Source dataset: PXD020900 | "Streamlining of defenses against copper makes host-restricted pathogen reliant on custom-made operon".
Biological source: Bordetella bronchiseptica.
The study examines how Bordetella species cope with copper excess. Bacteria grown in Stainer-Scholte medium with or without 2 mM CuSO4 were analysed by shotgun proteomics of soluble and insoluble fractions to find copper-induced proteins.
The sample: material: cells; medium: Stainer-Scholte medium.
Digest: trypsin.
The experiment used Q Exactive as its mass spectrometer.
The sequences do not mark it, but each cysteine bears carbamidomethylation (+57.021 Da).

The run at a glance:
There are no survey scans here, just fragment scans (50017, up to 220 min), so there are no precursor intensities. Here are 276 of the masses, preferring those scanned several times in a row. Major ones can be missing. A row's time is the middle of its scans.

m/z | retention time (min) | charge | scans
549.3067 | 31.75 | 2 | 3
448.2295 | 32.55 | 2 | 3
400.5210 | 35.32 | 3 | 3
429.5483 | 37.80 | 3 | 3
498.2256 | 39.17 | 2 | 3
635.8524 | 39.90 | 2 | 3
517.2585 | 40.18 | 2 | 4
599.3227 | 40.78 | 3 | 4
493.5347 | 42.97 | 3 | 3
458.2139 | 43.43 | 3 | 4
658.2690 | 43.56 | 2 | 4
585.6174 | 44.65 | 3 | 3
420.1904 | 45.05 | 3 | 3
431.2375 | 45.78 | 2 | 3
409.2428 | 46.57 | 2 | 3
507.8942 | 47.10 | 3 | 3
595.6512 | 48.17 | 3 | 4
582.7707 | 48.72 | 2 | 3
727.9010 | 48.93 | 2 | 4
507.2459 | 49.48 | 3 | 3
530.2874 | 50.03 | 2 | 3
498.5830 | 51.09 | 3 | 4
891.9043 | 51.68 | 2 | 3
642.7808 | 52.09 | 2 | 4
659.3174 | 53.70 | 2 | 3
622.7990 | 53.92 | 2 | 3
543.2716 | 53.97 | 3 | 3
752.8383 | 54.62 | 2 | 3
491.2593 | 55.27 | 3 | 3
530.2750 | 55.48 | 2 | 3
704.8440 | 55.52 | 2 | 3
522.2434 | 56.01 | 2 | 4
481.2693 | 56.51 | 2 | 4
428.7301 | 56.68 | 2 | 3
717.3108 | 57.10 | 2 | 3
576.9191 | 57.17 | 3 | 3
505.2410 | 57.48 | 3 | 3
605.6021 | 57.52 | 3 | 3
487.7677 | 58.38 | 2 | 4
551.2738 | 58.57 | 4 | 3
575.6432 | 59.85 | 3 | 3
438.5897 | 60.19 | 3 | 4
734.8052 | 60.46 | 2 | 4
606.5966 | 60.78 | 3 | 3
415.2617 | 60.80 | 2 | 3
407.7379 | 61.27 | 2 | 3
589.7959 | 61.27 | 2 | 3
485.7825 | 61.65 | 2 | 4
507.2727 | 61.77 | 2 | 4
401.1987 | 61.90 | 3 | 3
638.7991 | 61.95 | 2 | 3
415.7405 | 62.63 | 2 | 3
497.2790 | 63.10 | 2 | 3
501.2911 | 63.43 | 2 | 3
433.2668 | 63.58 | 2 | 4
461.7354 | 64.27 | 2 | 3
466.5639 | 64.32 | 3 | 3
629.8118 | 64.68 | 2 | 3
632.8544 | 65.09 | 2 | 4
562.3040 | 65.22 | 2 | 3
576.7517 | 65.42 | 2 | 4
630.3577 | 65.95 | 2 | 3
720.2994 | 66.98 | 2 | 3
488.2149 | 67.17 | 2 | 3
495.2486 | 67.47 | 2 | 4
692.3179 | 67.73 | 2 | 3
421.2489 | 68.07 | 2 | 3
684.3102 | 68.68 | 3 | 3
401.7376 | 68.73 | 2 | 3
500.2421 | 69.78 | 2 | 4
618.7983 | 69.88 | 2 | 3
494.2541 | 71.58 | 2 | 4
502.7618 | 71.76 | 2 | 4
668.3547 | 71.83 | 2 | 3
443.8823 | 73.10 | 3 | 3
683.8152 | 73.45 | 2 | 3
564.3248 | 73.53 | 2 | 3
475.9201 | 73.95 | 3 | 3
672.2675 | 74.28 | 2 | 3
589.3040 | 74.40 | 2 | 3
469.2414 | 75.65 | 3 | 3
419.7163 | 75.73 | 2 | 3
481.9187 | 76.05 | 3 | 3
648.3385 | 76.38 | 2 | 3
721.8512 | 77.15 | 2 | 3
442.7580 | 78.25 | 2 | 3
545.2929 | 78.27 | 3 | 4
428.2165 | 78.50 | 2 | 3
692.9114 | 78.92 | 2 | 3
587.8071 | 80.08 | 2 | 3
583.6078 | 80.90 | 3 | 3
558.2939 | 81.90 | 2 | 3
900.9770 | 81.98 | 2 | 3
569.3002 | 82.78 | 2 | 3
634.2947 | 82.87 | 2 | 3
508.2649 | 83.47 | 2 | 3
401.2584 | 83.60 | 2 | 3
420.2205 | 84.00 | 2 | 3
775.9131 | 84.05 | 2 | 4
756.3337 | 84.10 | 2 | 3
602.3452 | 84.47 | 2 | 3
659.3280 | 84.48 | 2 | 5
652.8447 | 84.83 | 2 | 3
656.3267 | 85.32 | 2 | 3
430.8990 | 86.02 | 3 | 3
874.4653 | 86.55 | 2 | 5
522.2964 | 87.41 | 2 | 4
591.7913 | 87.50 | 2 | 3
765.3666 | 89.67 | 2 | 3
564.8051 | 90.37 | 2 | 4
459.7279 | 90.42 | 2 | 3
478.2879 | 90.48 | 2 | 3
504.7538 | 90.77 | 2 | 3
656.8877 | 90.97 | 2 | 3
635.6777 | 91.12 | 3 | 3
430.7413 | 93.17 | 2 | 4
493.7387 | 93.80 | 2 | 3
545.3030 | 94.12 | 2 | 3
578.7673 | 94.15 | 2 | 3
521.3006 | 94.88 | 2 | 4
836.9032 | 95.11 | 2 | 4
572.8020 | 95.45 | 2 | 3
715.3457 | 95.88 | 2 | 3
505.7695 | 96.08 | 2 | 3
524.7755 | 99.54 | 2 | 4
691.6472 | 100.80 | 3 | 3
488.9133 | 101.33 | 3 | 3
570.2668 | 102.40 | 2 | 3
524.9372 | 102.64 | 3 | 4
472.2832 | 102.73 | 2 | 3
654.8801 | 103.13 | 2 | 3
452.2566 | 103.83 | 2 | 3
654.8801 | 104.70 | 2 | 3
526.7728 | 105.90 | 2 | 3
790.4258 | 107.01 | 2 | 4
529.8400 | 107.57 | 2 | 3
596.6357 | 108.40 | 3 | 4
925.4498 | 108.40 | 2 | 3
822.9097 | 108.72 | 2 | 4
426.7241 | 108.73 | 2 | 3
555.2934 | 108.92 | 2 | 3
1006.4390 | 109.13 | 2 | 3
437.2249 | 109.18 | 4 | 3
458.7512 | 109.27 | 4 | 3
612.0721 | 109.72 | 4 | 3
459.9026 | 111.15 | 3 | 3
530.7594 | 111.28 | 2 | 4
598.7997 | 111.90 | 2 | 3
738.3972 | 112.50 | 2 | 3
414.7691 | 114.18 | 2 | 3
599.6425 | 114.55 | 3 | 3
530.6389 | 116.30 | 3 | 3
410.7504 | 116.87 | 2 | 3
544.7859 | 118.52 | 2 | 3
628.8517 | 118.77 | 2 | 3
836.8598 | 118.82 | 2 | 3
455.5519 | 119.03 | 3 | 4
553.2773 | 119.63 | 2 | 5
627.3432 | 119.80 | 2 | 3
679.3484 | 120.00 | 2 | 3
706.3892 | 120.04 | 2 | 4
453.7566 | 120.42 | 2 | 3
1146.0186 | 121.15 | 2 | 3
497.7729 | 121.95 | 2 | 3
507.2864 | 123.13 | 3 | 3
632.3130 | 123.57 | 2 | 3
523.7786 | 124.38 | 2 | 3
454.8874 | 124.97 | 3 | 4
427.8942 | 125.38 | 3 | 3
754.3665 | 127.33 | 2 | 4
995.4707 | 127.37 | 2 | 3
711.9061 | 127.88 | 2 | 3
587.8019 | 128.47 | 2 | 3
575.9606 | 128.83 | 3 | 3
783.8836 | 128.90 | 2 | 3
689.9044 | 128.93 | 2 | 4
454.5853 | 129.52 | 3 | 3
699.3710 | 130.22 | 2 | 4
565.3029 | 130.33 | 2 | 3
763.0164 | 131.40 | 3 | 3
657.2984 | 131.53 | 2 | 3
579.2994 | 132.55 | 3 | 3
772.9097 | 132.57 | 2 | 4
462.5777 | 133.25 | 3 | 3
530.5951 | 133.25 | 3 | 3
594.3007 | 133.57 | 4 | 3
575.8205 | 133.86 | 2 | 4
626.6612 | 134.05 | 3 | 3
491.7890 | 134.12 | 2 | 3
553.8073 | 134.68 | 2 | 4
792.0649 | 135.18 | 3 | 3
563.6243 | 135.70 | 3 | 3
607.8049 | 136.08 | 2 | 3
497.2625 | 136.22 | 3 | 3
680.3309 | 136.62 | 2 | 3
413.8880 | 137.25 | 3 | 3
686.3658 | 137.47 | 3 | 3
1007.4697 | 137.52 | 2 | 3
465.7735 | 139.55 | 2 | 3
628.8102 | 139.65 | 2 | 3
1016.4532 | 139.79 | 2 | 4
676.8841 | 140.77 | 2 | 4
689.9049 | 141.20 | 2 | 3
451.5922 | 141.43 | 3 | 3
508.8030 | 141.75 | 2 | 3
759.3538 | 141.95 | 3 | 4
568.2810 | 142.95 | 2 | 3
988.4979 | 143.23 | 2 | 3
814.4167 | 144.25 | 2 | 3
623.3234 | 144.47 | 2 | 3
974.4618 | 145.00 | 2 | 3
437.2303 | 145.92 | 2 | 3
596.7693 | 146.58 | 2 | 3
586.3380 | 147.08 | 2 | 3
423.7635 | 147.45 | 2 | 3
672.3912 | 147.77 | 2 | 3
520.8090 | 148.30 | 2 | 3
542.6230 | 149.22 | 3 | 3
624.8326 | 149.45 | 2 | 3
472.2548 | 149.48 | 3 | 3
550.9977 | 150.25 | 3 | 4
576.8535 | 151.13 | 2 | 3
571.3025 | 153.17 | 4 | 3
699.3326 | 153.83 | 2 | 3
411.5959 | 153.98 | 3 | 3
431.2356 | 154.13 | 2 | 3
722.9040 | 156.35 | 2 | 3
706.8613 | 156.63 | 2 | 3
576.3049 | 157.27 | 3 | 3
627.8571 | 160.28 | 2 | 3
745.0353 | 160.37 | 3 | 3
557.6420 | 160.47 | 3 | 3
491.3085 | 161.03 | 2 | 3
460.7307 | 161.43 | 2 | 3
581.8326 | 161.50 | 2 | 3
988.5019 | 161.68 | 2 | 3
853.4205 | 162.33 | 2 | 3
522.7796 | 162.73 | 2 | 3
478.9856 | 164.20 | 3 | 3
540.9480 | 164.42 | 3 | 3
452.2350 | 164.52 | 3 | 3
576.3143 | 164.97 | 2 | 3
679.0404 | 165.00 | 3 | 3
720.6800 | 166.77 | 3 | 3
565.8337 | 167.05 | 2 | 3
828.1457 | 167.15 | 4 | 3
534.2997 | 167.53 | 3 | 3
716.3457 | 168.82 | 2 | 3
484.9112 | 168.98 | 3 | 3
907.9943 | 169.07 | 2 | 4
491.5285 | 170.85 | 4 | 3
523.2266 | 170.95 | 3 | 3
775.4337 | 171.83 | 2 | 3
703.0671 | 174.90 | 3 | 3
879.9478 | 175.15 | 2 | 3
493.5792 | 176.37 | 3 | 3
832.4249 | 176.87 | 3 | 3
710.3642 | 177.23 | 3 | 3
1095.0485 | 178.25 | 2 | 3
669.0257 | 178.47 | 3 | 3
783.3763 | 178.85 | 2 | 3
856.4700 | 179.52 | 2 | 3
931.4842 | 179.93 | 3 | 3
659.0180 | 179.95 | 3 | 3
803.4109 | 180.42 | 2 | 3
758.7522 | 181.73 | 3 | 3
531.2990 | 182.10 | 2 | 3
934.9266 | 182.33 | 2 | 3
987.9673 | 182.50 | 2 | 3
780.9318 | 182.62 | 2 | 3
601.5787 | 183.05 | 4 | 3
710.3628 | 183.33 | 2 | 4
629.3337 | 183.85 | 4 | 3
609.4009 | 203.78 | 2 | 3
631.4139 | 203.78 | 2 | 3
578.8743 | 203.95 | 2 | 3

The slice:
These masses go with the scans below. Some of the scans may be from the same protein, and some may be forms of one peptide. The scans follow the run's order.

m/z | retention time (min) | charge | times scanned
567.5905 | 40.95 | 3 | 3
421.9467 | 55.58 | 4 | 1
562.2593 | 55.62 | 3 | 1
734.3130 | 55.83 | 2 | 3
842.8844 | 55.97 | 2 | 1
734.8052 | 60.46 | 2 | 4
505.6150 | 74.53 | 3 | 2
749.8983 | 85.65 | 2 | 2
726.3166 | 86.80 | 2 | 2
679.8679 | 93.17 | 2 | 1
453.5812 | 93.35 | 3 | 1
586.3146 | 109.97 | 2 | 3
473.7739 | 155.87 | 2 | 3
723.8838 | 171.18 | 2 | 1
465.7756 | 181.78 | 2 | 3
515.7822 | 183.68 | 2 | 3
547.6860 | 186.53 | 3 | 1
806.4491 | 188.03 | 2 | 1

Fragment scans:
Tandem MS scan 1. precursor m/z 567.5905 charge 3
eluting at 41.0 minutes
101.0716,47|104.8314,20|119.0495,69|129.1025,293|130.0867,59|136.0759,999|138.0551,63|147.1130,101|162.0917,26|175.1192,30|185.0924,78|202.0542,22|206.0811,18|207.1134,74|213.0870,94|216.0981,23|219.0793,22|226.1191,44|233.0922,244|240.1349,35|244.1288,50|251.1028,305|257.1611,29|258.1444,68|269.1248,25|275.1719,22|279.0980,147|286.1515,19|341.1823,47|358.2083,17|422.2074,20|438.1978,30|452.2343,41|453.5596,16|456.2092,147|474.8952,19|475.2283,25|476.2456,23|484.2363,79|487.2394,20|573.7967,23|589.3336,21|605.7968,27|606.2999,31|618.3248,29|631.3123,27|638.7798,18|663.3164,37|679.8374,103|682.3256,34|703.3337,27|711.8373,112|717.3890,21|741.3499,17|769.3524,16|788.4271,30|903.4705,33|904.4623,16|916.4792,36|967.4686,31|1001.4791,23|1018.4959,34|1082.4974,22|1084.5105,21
Sequence: YDPDKDERPYM(+15.99)QK (confidence 99%)
Fragment assignments: Y immonium = 136.0759, a2 = 251.1028, y1-H2O = 129.1025, int(DPDK) = 456.2092, b2 = 279.0980, y11^2 = 711.8373, y11-CH4SO^2 = 679.8374, y1 = 147.1130, int(DP) = 213.0870, y7^2 = 484.2363, int(DP-CO) = 185.0924, y2-NH3 = 258.1444, y1-NH3 = 130.0867, int(DK) = 244.1288, Q immonium = 101.0716, int(PDK) = 341.1823, y10^2 = 663.3164, y8-CH4SO = 1018.4959, y5 = 682.3256, y7-CH4SO = 903.4705, y7 = 967.4686, y9^2+i = 606.2999, y2-H2O = 257.1611, y5-CH4SO = 618.3248, y10-CH4SO^2 = 631.3123, y9^2 = 605.7968, y7-H2O^2 = 475.2283, y9-CH4SO^2 = 573.7967, y2 = 275.1719, y8 = 1082.4974, y3 = 422.2074, int(ER) = 286.1515, y11^3 = 474.8952, y3-CH4SO = 358.2083, int(PDKDER) = 741.3499, y12^2 = 769.3524

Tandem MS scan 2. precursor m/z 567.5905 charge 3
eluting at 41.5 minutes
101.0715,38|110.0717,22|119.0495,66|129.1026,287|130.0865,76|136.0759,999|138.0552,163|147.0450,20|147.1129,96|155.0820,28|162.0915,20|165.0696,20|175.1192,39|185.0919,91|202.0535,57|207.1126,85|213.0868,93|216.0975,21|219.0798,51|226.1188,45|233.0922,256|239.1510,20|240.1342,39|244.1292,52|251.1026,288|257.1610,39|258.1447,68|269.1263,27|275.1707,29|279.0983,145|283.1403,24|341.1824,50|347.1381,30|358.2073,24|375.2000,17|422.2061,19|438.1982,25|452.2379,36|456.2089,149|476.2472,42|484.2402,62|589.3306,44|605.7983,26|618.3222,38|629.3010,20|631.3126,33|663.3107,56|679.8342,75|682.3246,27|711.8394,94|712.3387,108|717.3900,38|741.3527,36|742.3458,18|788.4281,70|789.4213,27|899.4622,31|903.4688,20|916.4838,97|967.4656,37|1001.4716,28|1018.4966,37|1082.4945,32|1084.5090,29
Same precursor as scan 1. Shared peaks include that scan's y3, y5, y7, y7^2, y8, y9^2, y10^2 and y11^2.
Sequence: YDPDKDERPYM(+15.99)QK (confidence 99%)
Fragment assignments: Y immonium = 136.0759, a2 = 251.1026, y1-H2O = 129.1026, int(DPDK) = 456.2089, b2 = 279.0983, y11^2+i = 712.3387, y1 = 147.1129, y11^2 = 711.8394, int(DP) = 213.0868, int(DP-CO) = 185.0919, y1-NH3 = 130.0865, y11-CH4SO^2 = 679.8342, y2-NH3 = 258.1447, y7^2 = 484.2402, y10^2 = 663.3107, int(DK) = 244.1292, int(PDK) = 341.1824, y2-H2O = 257.1610, y5-CH4SO = 618.3222, Q immonium = 101.0715, y7 = 967.4656, y8-CH4SO = 1018.4966, y7-CH4SO^2 = 452.2379, int(PDKDER) = 741.3527, y10-CH4SO^2 = 631.3126, y8 = 1082.4945, y2 = 275.1707, y5 = 682.3246, y9^2 = 605.7983, y3-CH4SO = 358.2073, y7-CH4SO = 903.4688, y3 = 422.2061

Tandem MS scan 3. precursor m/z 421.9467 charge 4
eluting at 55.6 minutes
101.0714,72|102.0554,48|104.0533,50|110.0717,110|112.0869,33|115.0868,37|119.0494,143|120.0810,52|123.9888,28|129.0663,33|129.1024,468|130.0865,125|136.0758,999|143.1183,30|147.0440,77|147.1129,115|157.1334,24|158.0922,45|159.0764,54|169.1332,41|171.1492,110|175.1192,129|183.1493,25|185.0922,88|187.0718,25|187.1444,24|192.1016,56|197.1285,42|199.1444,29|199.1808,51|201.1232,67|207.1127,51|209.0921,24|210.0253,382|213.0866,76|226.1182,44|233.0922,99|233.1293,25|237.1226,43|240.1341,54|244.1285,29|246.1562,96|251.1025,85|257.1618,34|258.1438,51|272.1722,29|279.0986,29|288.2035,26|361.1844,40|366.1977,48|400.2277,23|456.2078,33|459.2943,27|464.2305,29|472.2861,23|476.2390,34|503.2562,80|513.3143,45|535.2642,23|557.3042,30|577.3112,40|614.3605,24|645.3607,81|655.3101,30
Compared with scan 1, the neutral mass is about 15.99 Da lighter. Recurring here: that scan's b2 and y1. Shifted by that mass, divided by the ion's charge: scan 1's y7^2 to 476.2390, y10^2 to 655.3101.
Sequence: YDPDKDERPYMQK (confidence 90%)
Fragment assignments: Y immonium = 136.0758, y1-H2O = 129.1024, y1-NH3 = 130.0865, y1 = 147.1129, a2 = 251.1025, Q immonium = 101.0714, y2-NH3 = 258.1438, M immonium = 104.0533, E immonium = 102.0554, y7^2 = 476.2390, y2-H2O = 257.1618, int(DPDK) = 456.2078, R-NH3 immonium = 112.0869, y10^2 = 655.3101, b2 = 279.0986

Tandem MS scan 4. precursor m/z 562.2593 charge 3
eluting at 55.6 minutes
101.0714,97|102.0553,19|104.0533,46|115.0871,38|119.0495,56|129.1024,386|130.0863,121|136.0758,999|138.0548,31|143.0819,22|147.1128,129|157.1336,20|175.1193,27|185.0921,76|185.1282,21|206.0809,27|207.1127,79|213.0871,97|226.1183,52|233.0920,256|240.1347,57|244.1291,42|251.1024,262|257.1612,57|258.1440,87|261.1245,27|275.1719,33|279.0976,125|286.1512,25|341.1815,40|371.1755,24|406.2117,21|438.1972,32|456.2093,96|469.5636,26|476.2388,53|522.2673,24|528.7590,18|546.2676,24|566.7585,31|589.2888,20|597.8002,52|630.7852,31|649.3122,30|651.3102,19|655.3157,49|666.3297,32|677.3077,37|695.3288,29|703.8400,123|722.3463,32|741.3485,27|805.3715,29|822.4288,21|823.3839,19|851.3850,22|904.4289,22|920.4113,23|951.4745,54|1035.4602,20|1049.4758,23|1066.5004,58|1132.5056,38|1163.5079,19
The same neutral mass as scan 3, in a different charge state and at about the same time. Recurring here: that scan's b2, y1, y7^2 and y10^2.
Sequence: YDPDKDERPYMQK (confidence 99%)
Fragment assignments: Y immonium = 136.0758, y1-H2O = 129.1024, a2 = 251.1024, y1 = 147.1128, b2 = 279.0976, y11^2 = 703.8400, y1-NH3 = 130.0863, Q immonium = 101.0714, int(DP) = 213.0871, int(DPDK) = 456.2093, y2-NH3 = 258.1440, int(DP-CO) = 185.0921, y8 = 1066.5004, y2-H2O = 257.1612, y7 = 951.4745, y7^2 = 476.2388, y9^2 = 597.8002, y10^2 = 655.3157, M immonium = 104.0533, int(DK) = 244.1291, int(PDK) = 341.1815, y2 = 275.1719, y5 = 666.3297, y11-NH3^2 = 695.3288, int(PY) = 261.1245, int(PDKDER) = 741.3485, y11^3 = 469.5636, int(ER) = 286.1512, int(ERPY) = 546.2676, y8-NH3 = 1049.4758, y3 = 406.2117, y6 = 822.4288, y9-NH3^2 = 589.2888, E immonium = 102.0553
Likely interfering peptide: AAQEAEFAER/2 at m/z 561.27, with b2 = 143.0819, y1 = 175.1193, y4 = 522.2673, y5 = 651.3102, y6 = 722.3463, y7 = 851.3850

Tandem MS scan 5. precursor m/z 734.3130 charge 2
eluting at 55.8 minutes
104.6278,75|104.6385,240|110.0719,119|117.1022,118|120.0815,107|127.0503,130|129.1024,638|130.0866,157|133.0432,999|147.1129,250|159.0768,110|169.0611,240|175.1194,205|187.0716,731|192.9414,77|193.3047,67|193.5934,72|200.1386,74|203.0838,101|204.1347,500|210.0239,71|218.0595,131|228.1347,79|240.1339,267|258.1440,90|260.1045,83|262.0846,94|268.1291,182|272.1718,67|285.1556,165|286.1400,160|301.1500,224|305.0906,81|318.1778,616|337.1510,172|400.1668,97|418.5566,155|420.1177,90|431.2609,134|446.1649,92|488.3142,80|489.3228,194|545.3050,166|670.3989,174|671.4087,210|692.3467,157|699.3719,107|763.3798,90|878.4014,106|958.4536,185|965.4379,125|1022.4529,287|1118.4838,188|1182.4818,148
Sequence: EGVCGSDAM(+15.99)NINGK (confidence 99%)
Fragment assignments: C(cam) immonium = 133.0432, b2 = 187.0716, y1-H2O = 129.1024, y3 = 318.1778, y2 = 204.1347, y10 = 1022.4529, y1 = 147.1129, b2-H2O = 169.0611, y3-NH3 = 301.1500, y11-CH4SO = 1118.4838, y10-CH4SO = 958.4536, b3-H2O = 268.1291, y5 = 545.3050, int(ING) = 285.1556, b3 = 286.1400, y6 = 692.3467, y1-NH3 = 130.0866, y11 = 1182.4818, y4 = 431.2609, int(CG) = 218.0595, y9 = 965.4379, a2 = 159.0768, y8 = 878.4014, int(M(+15.99)N) = 262.0846, y7 = 763.3798, int(CGSD) = 420.1177, a3 = 258.1440, int(VC) = 260.1045, int(CGS) = 305.0906, int(NI) = 228.1347, int(NI-CO) = 200.1386

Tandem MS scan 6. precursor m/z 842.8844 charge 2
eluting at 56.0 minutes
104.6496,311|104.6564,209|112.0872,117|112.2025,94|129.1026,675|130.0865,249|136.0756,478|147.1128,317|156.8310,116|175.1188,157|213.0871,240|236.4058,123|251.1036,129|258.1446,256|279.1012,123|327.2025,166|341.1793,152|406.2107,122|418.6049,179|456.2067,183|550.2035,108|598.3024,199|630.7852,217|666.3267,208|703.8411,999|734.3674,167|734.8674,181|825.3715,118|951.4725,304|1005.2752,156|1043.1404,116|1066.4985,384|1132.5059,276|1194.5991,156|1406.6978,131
Same neutral mass as scan 4, at another charge and at about the same time. The peaks in common include scan 4's b2, y1, y3, y5, y7, y8 and y11^2.
Sequence: YDPDKDERPYMQK (confidence 99%)
Fragment assignments: y11^2 = 703.8411, y1-H2O = 129.1026, Y immonium = 136.0756, y8 = 1066.4985, y1 = 147.1128, y7 = 951.4725, y2-NH3 = 258.1446, y1-NH3 = 130.0865, int(DP) = 213.0871, y5 = 666.3267, int(DPDK) = 456.2067, y9 = 1194.5991, int(PDK) = 341.1793, y11 = 1406.6978, a2 = 251.1036, b2 = 279.1012, y3 = 406.2107, R-NH3 immonium = 112.0872

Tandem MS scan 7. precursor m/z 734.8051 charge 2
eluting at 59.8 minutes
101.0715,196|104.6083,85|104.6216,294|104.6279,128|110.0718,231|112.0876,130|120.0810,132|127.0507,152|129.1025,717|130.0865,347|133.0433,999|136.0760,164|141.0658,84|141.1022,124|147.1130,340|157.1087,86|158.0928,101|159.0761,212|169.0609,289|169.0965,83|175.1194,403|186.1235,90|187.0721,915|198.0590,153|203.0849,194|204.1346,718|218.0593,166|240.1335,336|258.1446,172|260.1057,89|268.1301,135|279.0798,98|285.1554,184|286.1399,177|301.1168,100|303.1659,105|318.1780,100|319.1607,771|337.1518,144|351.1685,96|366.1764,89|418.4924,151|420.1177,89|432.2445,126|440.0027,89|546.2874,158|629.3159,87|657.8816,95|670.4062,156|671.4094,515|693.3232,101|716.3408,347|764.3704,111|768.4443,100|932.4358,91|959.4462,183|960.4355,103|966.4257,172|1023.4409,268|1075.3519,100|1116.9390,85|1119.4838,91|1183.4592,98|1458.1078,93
Compared with scan 5, this peptide measures about 0.98 Da heavier. The peaks in common include scan 5's b2, b3, y1 and y2. Moved by the same mass: scan 5's y3 to 319.1607, y4 to 432.2445, y5 to 546.2874, y6 to 693.3232, y9 to 966.4257.
Sequence: EGVCGSDAM(+15.99)NIN(+0.98)GK (confidence 99%)
Fragment assignments: C(cam) immonium = 133.0433, b2 = 187.0721, y3 = 319.1607, y2 = 204.1346, y1-H2O = 129.1025, y1-NH3 = 130.0865, y1 = 147.1130, b2-H2O = 169.0609, y10 = 1023.4409, a2 = 159.0761, y10-CH4SO = 959.4462, b3 = 286.1399, a3 = 258.1446, y9 = 966.4257, y5 = 546.2874, b3-H2O = 268.1301, y4 = 432.2445, y6 = 693.3232, y11 = 1183.4592, y2-H2O = 186.1235, int(CGSD) = 420.1177

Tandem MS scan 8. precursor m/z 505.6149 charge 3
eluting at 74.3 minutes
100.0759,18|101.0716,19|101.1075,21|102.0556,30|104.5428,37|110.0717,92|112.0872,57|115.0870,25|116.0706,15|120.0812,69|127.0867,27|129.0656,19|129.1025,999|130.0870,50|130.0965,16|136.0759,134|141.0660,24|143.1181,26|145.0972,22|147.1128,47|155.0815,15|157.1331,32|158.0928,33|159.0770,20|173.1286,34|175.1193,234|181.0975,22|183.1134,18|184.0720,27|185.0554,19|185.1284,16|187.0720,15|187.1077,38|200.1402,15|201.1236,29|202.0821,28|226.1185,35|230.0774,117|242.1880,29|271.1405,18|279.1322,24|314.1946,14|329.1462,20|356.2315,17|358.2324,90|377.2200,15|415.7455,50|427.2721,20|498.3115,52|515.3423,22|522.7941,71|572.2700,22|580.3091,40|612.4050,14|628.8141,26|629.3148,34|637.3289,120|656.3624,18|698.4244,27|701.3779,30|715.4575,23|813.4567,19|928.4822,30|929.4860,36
Sequence: IKNDVDDSLALRR (confidence 99%)
Fragment assignments: y1 = 175.1193, y11^2 = 637.3289, y6^2 = 358.2324, y9^2 = 522.7941, R-NH3 immonium = 112.0872, y4-NH3 = 498.3115, y7^2 = 415.7455, y10^2 = 580.3091, y11-NH3^2+i = 629.3148, y1-NH3 = 158.0928, y12^2 = 701.3779, y8-NH3 = 928.4822, b2 = 242.1880, y6-NH3 = 698.4244, y11-NH3^2 = 628.8141, y6 = 715.4575, y4 = 515.3423, K immonium = 101.1075, int(NDV) = 329.1462, y7-NH3 = 813.4567, b3 = 356.2315, y2-NH3 = 314.1946

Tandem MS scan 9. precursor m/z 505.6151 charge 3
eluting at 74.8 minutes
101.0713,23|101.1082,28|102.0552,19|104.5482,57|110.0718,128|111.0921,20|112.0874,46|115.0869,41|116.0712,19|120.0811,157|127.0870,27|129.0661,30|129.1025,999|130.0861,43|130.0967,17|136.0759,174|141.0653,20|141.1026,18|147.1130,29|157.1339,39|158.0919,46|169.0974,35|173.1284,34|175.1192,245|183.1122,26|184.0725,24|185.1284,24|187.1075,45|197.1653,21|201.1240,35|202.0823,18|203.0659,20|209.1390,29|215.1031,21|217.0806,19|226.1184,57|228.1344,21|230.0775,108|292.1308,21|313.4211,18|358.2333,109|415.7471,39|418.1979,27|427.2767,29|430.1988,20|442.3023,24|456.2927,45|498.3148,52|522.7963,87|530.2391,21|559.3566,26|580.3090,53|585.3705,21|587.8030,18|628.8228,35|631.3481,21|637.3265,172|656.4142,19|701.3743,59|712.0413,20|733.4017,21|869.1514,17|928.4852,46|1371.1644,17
The same precursor as scan 8. Shared peaks include scan 8's y1, y6^2, y7^2, y9^2, y10^2, y11^2 and y12^2.
Sequence: IKNDVDDSLALRR (confidence 99%)
Fragment assignments: y1 = 175.1192, y11^2 = 637.3265, y6^2 = 358.2333, y9^2 = 522.7963, y12^2 = 701.3743, y10^2 = 580.3090, y4-NH3 = 498.3148, y1-NH3 = 158.0919, y8-NH3 = 928.4852, R-NH3 immonium = 112.0874, y7^2 = 415.7471, y11-NH3^2 = 628.8228, y3-NH3 = 427.2767, K immonium = 101.1082

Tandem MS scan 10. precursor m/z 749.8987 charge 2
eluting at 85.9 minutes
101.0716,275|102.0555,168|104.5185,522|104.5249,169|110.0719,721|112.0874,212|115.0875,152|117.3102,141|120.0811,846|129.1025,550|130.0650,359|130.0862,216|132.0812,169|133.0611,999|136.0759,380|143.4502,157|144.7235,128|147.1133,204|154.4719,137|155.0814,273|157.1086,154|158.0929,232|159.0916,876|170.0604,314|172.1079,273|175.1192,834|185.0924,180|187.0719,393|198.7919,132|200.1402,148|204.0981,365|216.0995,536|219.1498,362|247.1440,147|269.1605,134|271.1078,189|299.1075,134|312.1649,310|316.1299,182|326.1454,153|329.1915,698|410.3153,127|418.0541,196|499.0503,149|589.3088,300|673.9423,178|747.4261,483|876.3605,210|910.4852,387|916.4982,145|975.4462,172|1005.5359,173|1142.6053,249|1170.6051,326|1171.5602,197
Sequence: FVADRYPALHPGR (confidence 90%)
Fragment assignments: F immonium = 120.0811, y1 = 175.1192, H immonium = 110.0719, y3 = 329.1915, y7 = 747.4261, y8 = 910.4852, Y immonium = 136.0759, a2 = 219.1498, b10 = 1170.6051, y3-NH3 = 312.1649, b5 = 589.3088, a10 = 1142.6053, y1-NH3 = 158.0929, R-NH3 immonium = 112.0874, y1-H2O = 157.1086, b2 = 247.1440

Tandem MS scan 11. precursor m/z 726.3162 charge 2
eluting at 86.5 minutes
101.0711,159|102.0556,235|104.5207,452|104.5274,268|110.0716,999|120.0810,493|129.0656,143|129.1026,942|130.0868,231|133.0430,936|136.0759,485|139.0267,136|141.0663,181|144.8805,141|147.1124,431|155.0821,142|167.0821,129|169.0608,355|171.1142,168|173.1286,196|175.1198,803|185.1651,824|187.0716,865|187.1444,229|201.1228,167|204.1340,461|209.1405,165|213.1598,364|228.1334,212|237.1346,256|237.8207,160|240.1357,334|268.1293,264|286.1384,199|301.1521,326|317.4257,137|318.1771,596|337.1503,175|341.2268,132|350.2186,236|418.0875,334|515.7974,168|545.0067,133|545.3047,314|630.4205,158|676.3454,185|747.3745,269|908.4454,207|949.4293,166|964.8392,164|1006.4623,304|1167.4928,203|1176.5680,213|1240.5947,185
Against scan 5, this peptide measures about 15.99 Da lighter. Shared peaks include that scan's b2, b3, y1, y2, y3 and y5. Shifted by that mass: that scan's y6 to 676.3454, y7 to 747.3745, y9 to 949.4293, y10 to 1006.4623.
Sequence: EGVCGSDAMNINGK (confidence 99%)
Fragment assignments: y1-H2O = 129.1026, C(cam) immonium = 133.0430, b2 = 187.0716, y3 = 318.1771, y2 = 204.1340, y1 = 147.1124, b2-H2O = 169.0608, y3-NH3 = 301.1521, y5 = 545.3047, y10 = 1006.4623, y7 = 747.3745, b3-H2O = 268.1293, a1 = 102.0556, y1-NH3 = 130.0868, b3 = 286.1384, y6 = 676.3454, y9 = 949.4293

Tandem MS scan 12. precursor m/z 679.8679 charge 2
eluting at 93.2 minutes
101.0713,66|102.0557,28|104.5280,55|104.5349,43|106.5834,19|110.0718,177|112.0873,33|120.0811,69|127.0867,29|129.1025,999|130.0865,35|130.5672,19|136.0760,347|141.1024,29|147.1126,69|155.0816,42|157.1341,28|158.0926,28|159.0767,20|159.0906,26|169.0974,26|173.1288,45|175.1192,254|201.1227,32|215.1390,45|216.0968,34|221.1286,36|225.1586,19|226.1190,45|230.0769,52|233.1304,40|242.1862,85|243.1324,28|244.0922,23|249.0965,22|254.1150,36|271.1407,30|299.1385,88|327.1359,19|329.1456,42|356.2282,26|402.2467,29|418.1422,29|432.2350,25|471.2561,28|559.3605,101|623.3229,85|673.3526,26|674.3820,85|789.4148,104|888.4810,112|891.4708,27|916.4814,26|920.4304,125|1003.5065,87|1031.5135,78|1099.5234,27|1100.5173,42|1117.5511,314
Compared with scan 8, this peptide measures about 156.10 Da lighter. Shared peaks include scan 8's b2, b3 and y1. Shifted by that mass, divided by the ion's charge: scan 8's y6 to 559.3605 (y5 here), y12^2 to 623.3229 (y11^2 here).
Sequence: IKNDVDDSLALR (confidence 99%)
Fragment assignments: y10 = 1117.5511, y1 = 175.1192, y8 = 888.4810, y7 = 789.4148, y5 = 559.3605, y9 = 1003.5065, y6 = 674.3820, b2 = 242.1862, y11^2 = 623.3229, int(NDV) = 329.1456, y10-NH3 = 1100.5173, R-NH3 immonium = 112.0873, b4 = 471.2561, y1-NH3 = 158.0926, b3 = 356.2282, b2-NH3 = 225.1586

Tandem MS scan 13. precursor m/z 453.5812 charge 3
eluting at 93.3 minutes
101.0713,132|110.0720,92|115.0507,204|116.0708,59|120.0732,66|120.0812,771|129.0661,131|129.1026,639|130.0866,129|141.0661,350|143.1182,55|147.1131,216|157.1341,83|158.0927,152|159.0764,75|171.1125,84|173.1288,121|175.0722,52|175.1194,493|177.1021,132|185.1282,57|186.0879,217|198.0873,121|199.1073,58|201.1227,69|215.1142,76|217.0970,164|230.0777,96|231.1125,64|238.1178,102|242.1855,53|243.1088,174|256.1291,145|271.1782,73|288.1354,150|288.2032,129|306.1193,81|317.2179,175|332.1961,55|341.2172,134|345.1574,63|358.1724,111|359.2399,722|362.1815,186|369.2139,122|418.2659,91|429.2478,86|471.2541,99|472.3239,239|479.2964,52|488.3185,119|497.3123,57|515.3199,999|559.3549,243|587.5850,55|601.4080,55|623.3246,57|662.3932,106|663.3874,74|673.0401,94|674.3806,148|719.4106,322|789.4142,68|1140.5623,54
Same neutral mass as scan 12, in a different charge state and at about the same time. Shared peaks include scan 12's b2, b4, y1, y5, y6, y7 and y11^2.
Sequence: IKNDVDDSLALR (confidence 99%)
Fragment assignments: y3 = 359.2399, y1 = 175.1194, y5 = 559.3549, y4 = 472.3239, y1-NH3 = 158.0927, y6 = 674.3806, y2 = 288.2032, int(KND) = 358.1724, b4 = 471.2541, y2-NH3 = 271.1782, y7 = 789.4142, y11^2 = 623.3246, b2 = 242.1855
Likely interfering peptide: GGAGFPTGLK/2 at m/z 452.75, with b2 = 115.0507, y1 = 147.1131, b3 = 186.0879, b4 = 243.1088, y3 = 317.2179, y4 = 418.2659, y5 = 515.3199, y7 = 719.4106

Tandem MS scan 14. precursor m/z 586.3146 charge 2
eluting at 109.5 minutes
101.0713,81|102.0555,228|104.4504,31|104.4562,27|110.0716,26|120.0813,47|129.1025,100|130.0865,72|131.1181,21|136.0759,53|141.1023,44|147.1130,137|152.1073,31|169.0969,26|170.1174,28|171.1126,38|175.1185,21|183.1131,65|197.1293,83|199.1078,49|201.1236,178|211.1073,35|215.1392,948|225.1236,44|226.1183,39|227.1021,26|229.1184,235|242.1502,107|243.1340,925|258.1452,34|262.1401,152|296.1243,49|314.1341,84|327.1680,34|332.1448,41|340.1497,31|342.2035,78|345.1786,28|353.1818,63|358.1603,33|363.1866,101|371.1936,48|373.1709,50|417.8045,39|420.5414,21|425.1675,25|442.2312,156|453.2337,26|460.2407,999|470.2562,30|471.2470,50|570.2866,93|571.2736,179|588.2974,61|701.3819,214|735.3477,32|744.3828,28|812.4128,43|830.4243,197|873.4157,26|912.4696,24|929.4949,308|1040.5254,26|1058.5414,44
Sequence: LEVELQPTDK (confidence 99%)
Fragment assignments: y4 = 460.2407, a2 = 215.1392, b2 = 243.1340, y8 = 929.4949, int(EV) = 229.1184, E immonium = 102.0555, y6 = 701.3819, y7 = 830.4243, y5-NH3 = 571.2736, int(EV-CO) = 201.1236, y4-H2O = 442.2312, y2 = 262.1401, y1 = 147.1130, int(LQ) = 242.1502, y3 = 363.1866, y1-H2O = 129.1025, y5-H2O = 570.2866, int(PTD) = 314.1341, Q immonium = 101.0713, b3 = 342.2035, y1-NH3 = 130.0865, int(ELQ-H2O) = 353.1818, y5 = 588.2974, b4 = 471.2470, int(PTD-H2O) = 296.1243, int(PT) = 199.1078, int(ELQ) = 371.1936, y9 = 1058.5414, b2-H2O = 225.1236, y7-H2O = 812.4128, int(QP) = 226.1183, int(PT-CO) = 171.1126, int(EV-H2O) = 211.1073, int(QPT) = 327.1680, int(EVE) = 358.1603, int(EVE-H2O) = 340.1497, y3-H2O = 345.1786, b4-H2O = 453.2337, y9-H2O = 1040.5254, y8-NH3 = 912.4696

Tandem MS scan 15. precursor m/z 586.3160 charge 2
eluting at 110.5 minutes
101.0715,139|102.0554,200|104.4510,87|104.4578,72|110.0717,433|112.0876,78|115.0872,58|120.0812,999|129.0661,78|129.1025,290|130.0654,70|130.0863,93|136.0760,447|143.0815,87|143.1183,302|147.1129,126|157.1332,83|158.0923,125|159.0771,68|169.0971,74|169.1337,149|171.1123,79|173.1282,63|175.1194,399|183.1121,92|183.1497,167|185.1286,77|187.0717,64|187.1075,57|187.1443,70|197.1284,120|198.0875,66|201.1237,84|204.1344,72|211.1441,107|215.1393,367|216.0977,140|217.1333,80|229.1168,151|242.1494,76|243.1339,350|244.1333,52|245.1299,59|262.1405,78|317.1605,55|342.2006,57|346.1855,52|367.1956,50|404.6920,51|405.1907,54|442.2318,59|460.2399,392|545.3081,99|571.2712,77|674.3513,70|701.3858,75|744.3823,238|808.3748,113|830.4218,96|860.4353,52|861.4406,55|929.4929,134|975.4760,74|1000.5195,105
The same precursor as scan 14. Shared peaks include that scan's b2, b3, y1, y2, y4, y6, y7 and y8.
Sequence: LEVELQPTDK (confidence 99%)
Fragment assignments: y4 = 460.2399, a2 = 215.1393, b2 = 243.1339, y1-H2O = 129.1025, E immonium = 102.0554, Q immonium = 101.0715, y8 = 929.4929, y1 = 147.1129, y7 = 830.4218, y1-NH3 = 130.0863, y2 = 262.1405, y5-NH3 = 571.2712, y6 = 701.3858, y4-H2O = 442.2318, b3 = 342.2006, y2-H2O = 244.1333

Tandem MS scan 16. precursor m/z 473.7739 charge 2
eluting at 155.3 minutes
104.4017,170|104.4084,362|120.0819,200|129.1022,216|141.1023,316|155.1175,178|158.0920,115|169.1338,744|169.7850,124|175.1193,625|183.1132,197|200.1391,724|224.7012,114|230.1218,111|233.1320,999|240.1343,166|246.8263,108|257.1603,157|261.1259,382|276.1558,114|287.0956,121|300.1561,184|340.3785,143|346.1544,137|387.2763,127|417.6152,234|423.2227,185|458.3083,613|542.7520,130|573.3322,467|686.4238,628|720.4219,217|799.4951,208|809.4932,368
Sequence: M(+15.99)LLDALVR (confidence 99%)
Fragment assignments: a2 = 233.1320, y6 = 686.4238, y1 = 175.1193, y4 = 458.3083, y5 = 573.3322, b2 = 261.1259, y7 = 799.4951, int(LDA) = 300.1561, y2-NH3 = 257.1603, y3 = 387.2763, y1-NH3 = 158.0920

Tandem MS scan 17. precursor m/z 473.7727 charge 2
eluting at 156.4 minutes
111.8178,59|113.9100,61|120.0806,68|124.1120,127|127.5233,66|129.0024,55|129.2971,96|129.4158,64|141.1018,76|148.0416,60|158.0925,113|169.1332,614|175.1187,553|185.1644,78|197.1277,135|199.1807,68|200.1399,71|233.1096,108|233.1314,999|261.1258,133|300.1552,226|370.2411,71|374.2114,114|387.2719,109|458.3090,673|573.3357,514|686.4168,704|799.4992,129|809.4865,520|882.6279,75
The same precursor as scan 16. Recurring here: that scan's b2, y1, y3, y4, y5, y6 and y7.
Sequence: M(+15.99)LLDALVR (confidence 99%)
Fragment assignments: a2 = 233.1314, y6 = 686.4168, y4 = 458.3090, y1 = 175.1187, y5 = 573.3357, int(LDA) = 300.1552, b2-CH4SO = 197.1277, b2 = 261.1258, y7 = 799.4992, b3 = 374.2114, y1-NH3 = 158.0925, y3 = 387.2719, y3-NH3 = 370.2411

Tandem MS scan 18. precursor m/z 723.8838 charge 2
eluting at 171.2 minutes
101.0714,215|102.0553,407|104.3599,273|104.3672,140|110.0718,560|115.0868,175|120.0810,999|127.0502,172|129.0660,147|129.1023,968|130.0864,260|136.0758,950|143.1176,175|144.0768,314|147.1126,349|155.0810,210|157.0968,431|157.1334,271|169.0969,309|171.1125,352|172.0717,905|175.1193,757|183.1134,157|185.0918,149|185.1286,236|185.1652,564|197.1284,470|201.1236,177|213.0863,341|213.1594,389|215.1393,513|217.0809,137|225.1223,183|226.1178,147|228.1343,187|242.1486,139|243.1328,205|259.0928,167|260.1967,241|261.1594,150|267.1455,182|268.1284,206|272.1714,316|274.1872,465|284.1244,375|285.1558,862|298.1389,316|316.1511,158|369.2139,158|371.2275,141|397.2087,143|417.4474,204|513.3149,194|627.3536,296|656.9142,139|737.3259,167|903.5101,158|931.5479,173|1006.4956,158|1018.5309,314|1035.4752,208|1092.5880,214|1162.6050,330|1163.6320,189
Sequence: NGLACTTNLLELK (confidence 80%)
Fragment assignments: y1-H2O = 129.1023, b2 = 172.0717, b3 = 285.1558, E immonium = 102.0553, y1 = 147.1126, y10 = 1162.6050, a2 = 144.0768, y1-NH3 = 130.0864, y2 = 260.1967, b3-NH3 = 268.1284, b3-H2O = 267.1455, y8 = 931.5479, y3-H2O = 371.2275

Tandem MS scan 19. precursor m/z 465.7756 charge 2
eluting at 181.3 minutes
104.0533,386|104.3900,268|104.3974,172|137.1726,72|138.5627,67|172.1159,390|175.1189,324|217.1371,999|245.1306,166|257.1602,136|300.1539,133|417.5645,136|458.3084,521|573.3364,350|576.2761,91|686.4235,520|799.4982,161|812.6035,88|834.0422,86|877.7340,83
Compared with scan 17, the neutral mass is about 15.99 Da lighter. Recurring here: that scan's y1, y4, y5, y6 and y7. Shifted by that mass: that scan's b2 to 245.1306.
Sequence: MLLDALVR (confidence 99%)
Fragment assignments: a2 = 217.1371, y4 = 458.3084, y6 = 686.4235, M immonium = 104.0533, y5 = 573.3364, y1 = 175.1189, b2 = 245.1306, y7 = 799.4982, y2-NH3 = 257.1602, int(LDA) = 300.1539

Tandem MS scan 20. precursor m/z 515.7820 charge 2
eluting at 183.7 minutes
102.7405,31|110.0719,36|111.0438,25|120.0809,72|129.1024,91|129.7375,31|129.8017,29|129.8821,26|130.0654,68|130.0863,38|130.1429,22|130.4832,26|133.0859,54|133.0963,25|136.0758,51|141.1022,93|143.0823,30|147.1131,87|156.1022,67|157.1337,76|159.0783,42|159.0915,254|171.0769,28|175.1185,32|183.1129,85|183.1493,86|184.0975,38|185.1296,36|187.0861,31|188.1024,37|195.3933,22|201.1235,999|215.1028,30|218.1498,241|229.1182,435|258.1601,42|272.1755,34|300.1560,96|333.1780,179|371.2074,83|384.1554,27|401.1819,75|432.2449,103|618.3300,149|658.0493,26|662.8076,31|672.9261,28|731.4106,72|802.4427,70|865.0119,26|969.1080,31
Sequence: DLALWVDAK (confidence 99%)
Fragment assignments: a2 = 201.1235, b2 = 229.1182, W immonium = 159.0915, y2 = 218.1498, y3 = 333.1780, y5 = 618.3300, y4 = 432.2449, b3 = 300.1560, y1-H2O = 129.1024, y1 = 147.1131, int(ALW) = 371.2074, int(LA-CO) = 157.1337, int(WVD) = 401.1819, y6 = 731.4106, y7 = 802.4427, y1-NH3 = 130.0863, int(LA) = 185.1296, int(VD) = 215.1028

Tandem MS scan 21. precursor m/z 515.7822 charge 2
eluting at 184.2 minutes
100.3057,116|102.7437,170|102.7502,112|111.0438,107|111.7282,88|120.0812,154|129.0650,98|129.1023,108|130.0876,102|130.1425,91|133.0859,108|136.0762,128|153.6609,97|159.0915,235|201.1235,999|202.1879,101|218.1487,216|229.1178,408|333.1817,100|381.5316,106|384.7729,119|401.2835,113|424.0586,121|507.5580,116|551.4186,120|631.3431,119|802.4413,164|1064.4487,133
The same precursor as scan 20. The peaks in common include scan 20's b2, y2, y3 and y7.
Sequence: DLALWVDAK (confidence 90%)
Fragment assignments: a2 = 201.1235, b2 = 229.1178, W immonium = 159.0915, y2 = 218.1487, y7 = 802.4413, y1-H2O = 129.1023, y1-NH3 = 130.0876, y3 = 333.1817

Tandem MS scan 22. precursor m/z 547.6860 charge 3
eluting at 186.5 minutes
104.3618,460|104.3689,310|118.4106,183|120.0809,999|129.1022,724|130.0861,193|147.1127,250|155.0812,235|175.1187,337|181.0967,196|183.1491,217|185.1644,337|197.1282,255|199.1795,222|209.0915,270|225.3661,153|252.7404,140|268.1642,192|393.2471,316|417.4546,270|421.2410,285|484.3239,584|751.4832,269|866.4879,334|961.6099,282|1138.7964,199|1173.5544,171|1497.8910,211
Sequence: EPIVLKPLPGLPVIR (confidence 90%)
Fragment assignments: y4 = 484.3239, y1 = 175.1187, b4-H2O = 421.2410, y9 = 961.6099, b2-H2O = 209.0915, y7 = 751.4832, int(LPG) = 268.1642

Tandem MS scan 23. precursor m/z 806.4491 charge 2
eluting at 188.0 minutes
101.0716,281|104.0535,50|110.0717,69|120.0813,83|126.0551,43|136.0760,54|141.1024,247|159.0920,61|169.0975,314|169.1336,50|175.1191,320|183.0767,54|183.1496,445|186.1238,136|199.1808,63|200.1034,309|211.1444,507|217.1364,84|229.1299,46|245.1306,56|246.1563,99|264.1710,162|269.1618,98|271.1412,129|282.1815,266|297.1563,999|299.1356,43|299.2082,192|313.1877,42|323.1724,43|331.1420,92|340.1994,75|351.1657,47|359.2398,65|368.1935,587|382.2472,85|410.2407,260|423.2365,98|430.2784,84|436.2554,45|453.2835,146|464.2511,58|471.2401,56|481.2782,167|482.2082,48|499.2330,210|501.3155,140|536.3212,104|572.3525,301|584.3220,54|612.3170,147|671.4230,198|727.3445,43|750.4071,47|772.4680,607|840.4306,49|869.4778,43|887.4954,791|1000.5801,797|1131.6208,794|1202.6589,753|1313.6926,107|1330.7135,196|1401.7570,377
Sequence: LPAQAMLDTVAAAIAR (confidence 99%)
Fragment assignments: int(PAQ) = 297.1563, y10 = 1000.5801, y11 = 1131.6208, y9 = 887.4954, y12 = 1202.6589, y8 = 772.4680, int(PAQA) = 368.1935, b2 = 211.1444, a2 = 183.1496, y14 = 1401.7570, y1 = 175.1191, int(PA) = 169.0975, int(AQ) = 200.1034, y6 = 572.3525, Q immonium = 101.0716, b3 = 282.1815, b4 = 410.2407, int(PA-CO) = 141.1024, int(PAQAM) = 499.2330, y7 = 671.4230, y13 = 1330.7135, b5 = 481.2782, b3-H2O = 264.1710, b6 = 612.3170, a5 = 453.2835, y5 = 501.3155, int(AQA) = 271.1412, y13-NH3 = 1313.6926, y2 = 246.1563, int(QAM) = 331.1420, a4 = 382.2472, int(ML-CO) = 217.1364, y4 = 430.2784, y3 = 359.2398, b5-NH3 = 464.2511, int(ML) = 245.1306, a6 = 584.3220, M immonium = 104.0535, b8 = 840.4306, y2-NH3 = 229.1299, y9-H2O = 869.4778, int(VAAA) = 313.1877

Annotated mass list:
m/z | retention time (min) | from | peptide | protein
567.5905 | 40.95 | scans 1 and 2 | YDPDKDERPYM(+15.99)QK | sdhB
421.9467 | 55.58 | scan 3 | YDPDKDERPYMQK | sdhB
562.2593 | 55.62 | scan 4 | YDPDKDERPYMQK | sdhB
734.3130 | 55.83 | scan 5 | EGVCGSDAM(+15.99)NINGK | sdhB
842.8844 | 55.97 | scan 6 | YDPDKDERPYMQK | sdhB
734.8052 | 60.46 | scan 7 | EGVCGSDAM(+15.99)NIN(+0.98)GK | sdhB
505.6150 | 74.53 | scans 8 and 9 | IKNDVDDSLALRR | sdhB
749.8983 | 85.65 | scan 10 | FVADRYPALHPGR | pheT
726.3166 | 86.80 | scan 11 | EGVCGSDAMNINGK | sdhB
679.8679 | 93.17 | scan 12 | IKNDVDDSLALR | sdhB
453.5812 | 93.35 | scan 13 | IKNDVDDSLALR | sdhB
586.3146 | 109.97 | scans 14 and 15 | LEVELQPTDK | sdhB
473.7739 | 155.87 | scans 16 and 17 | M(+15.99)LLDALVR | sdhB
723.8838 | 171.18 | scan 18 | NGLACTTNLLELK (uncertain) | sdhB, if the peptide is right
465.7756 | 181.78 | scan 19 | MLLDALVR | sdhB
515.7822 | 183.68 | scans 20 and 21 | DLALWVDAK | pheT
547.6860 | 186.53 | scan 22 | EPIVLKPLPGLPVIR | sdhB
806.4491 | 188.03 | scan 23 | LPAQAMLDTVAAAIAR | pheT

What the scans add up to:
- Scans 1, 2, 3, 4, 5, 6, 7, 8, 9, 11, 12, 13, 14, 15, 16, 17, 19 and 22: 7 peptides of Succinate dehydrogenase iron-sulfur subunit (sdhB, A0A0H3LU54). These scans cover residues 14-57, 61-74 and 88-102 of its 238 residues. Scan 18 may belong here too.
- Scans 10, 20, 21 and 23: 3 peptides of Phenylalanine--tRNA ligase beta subunit (pheT, Q7WKR4). These scans cover residues 638-650 and 711-735 of its 805 residues.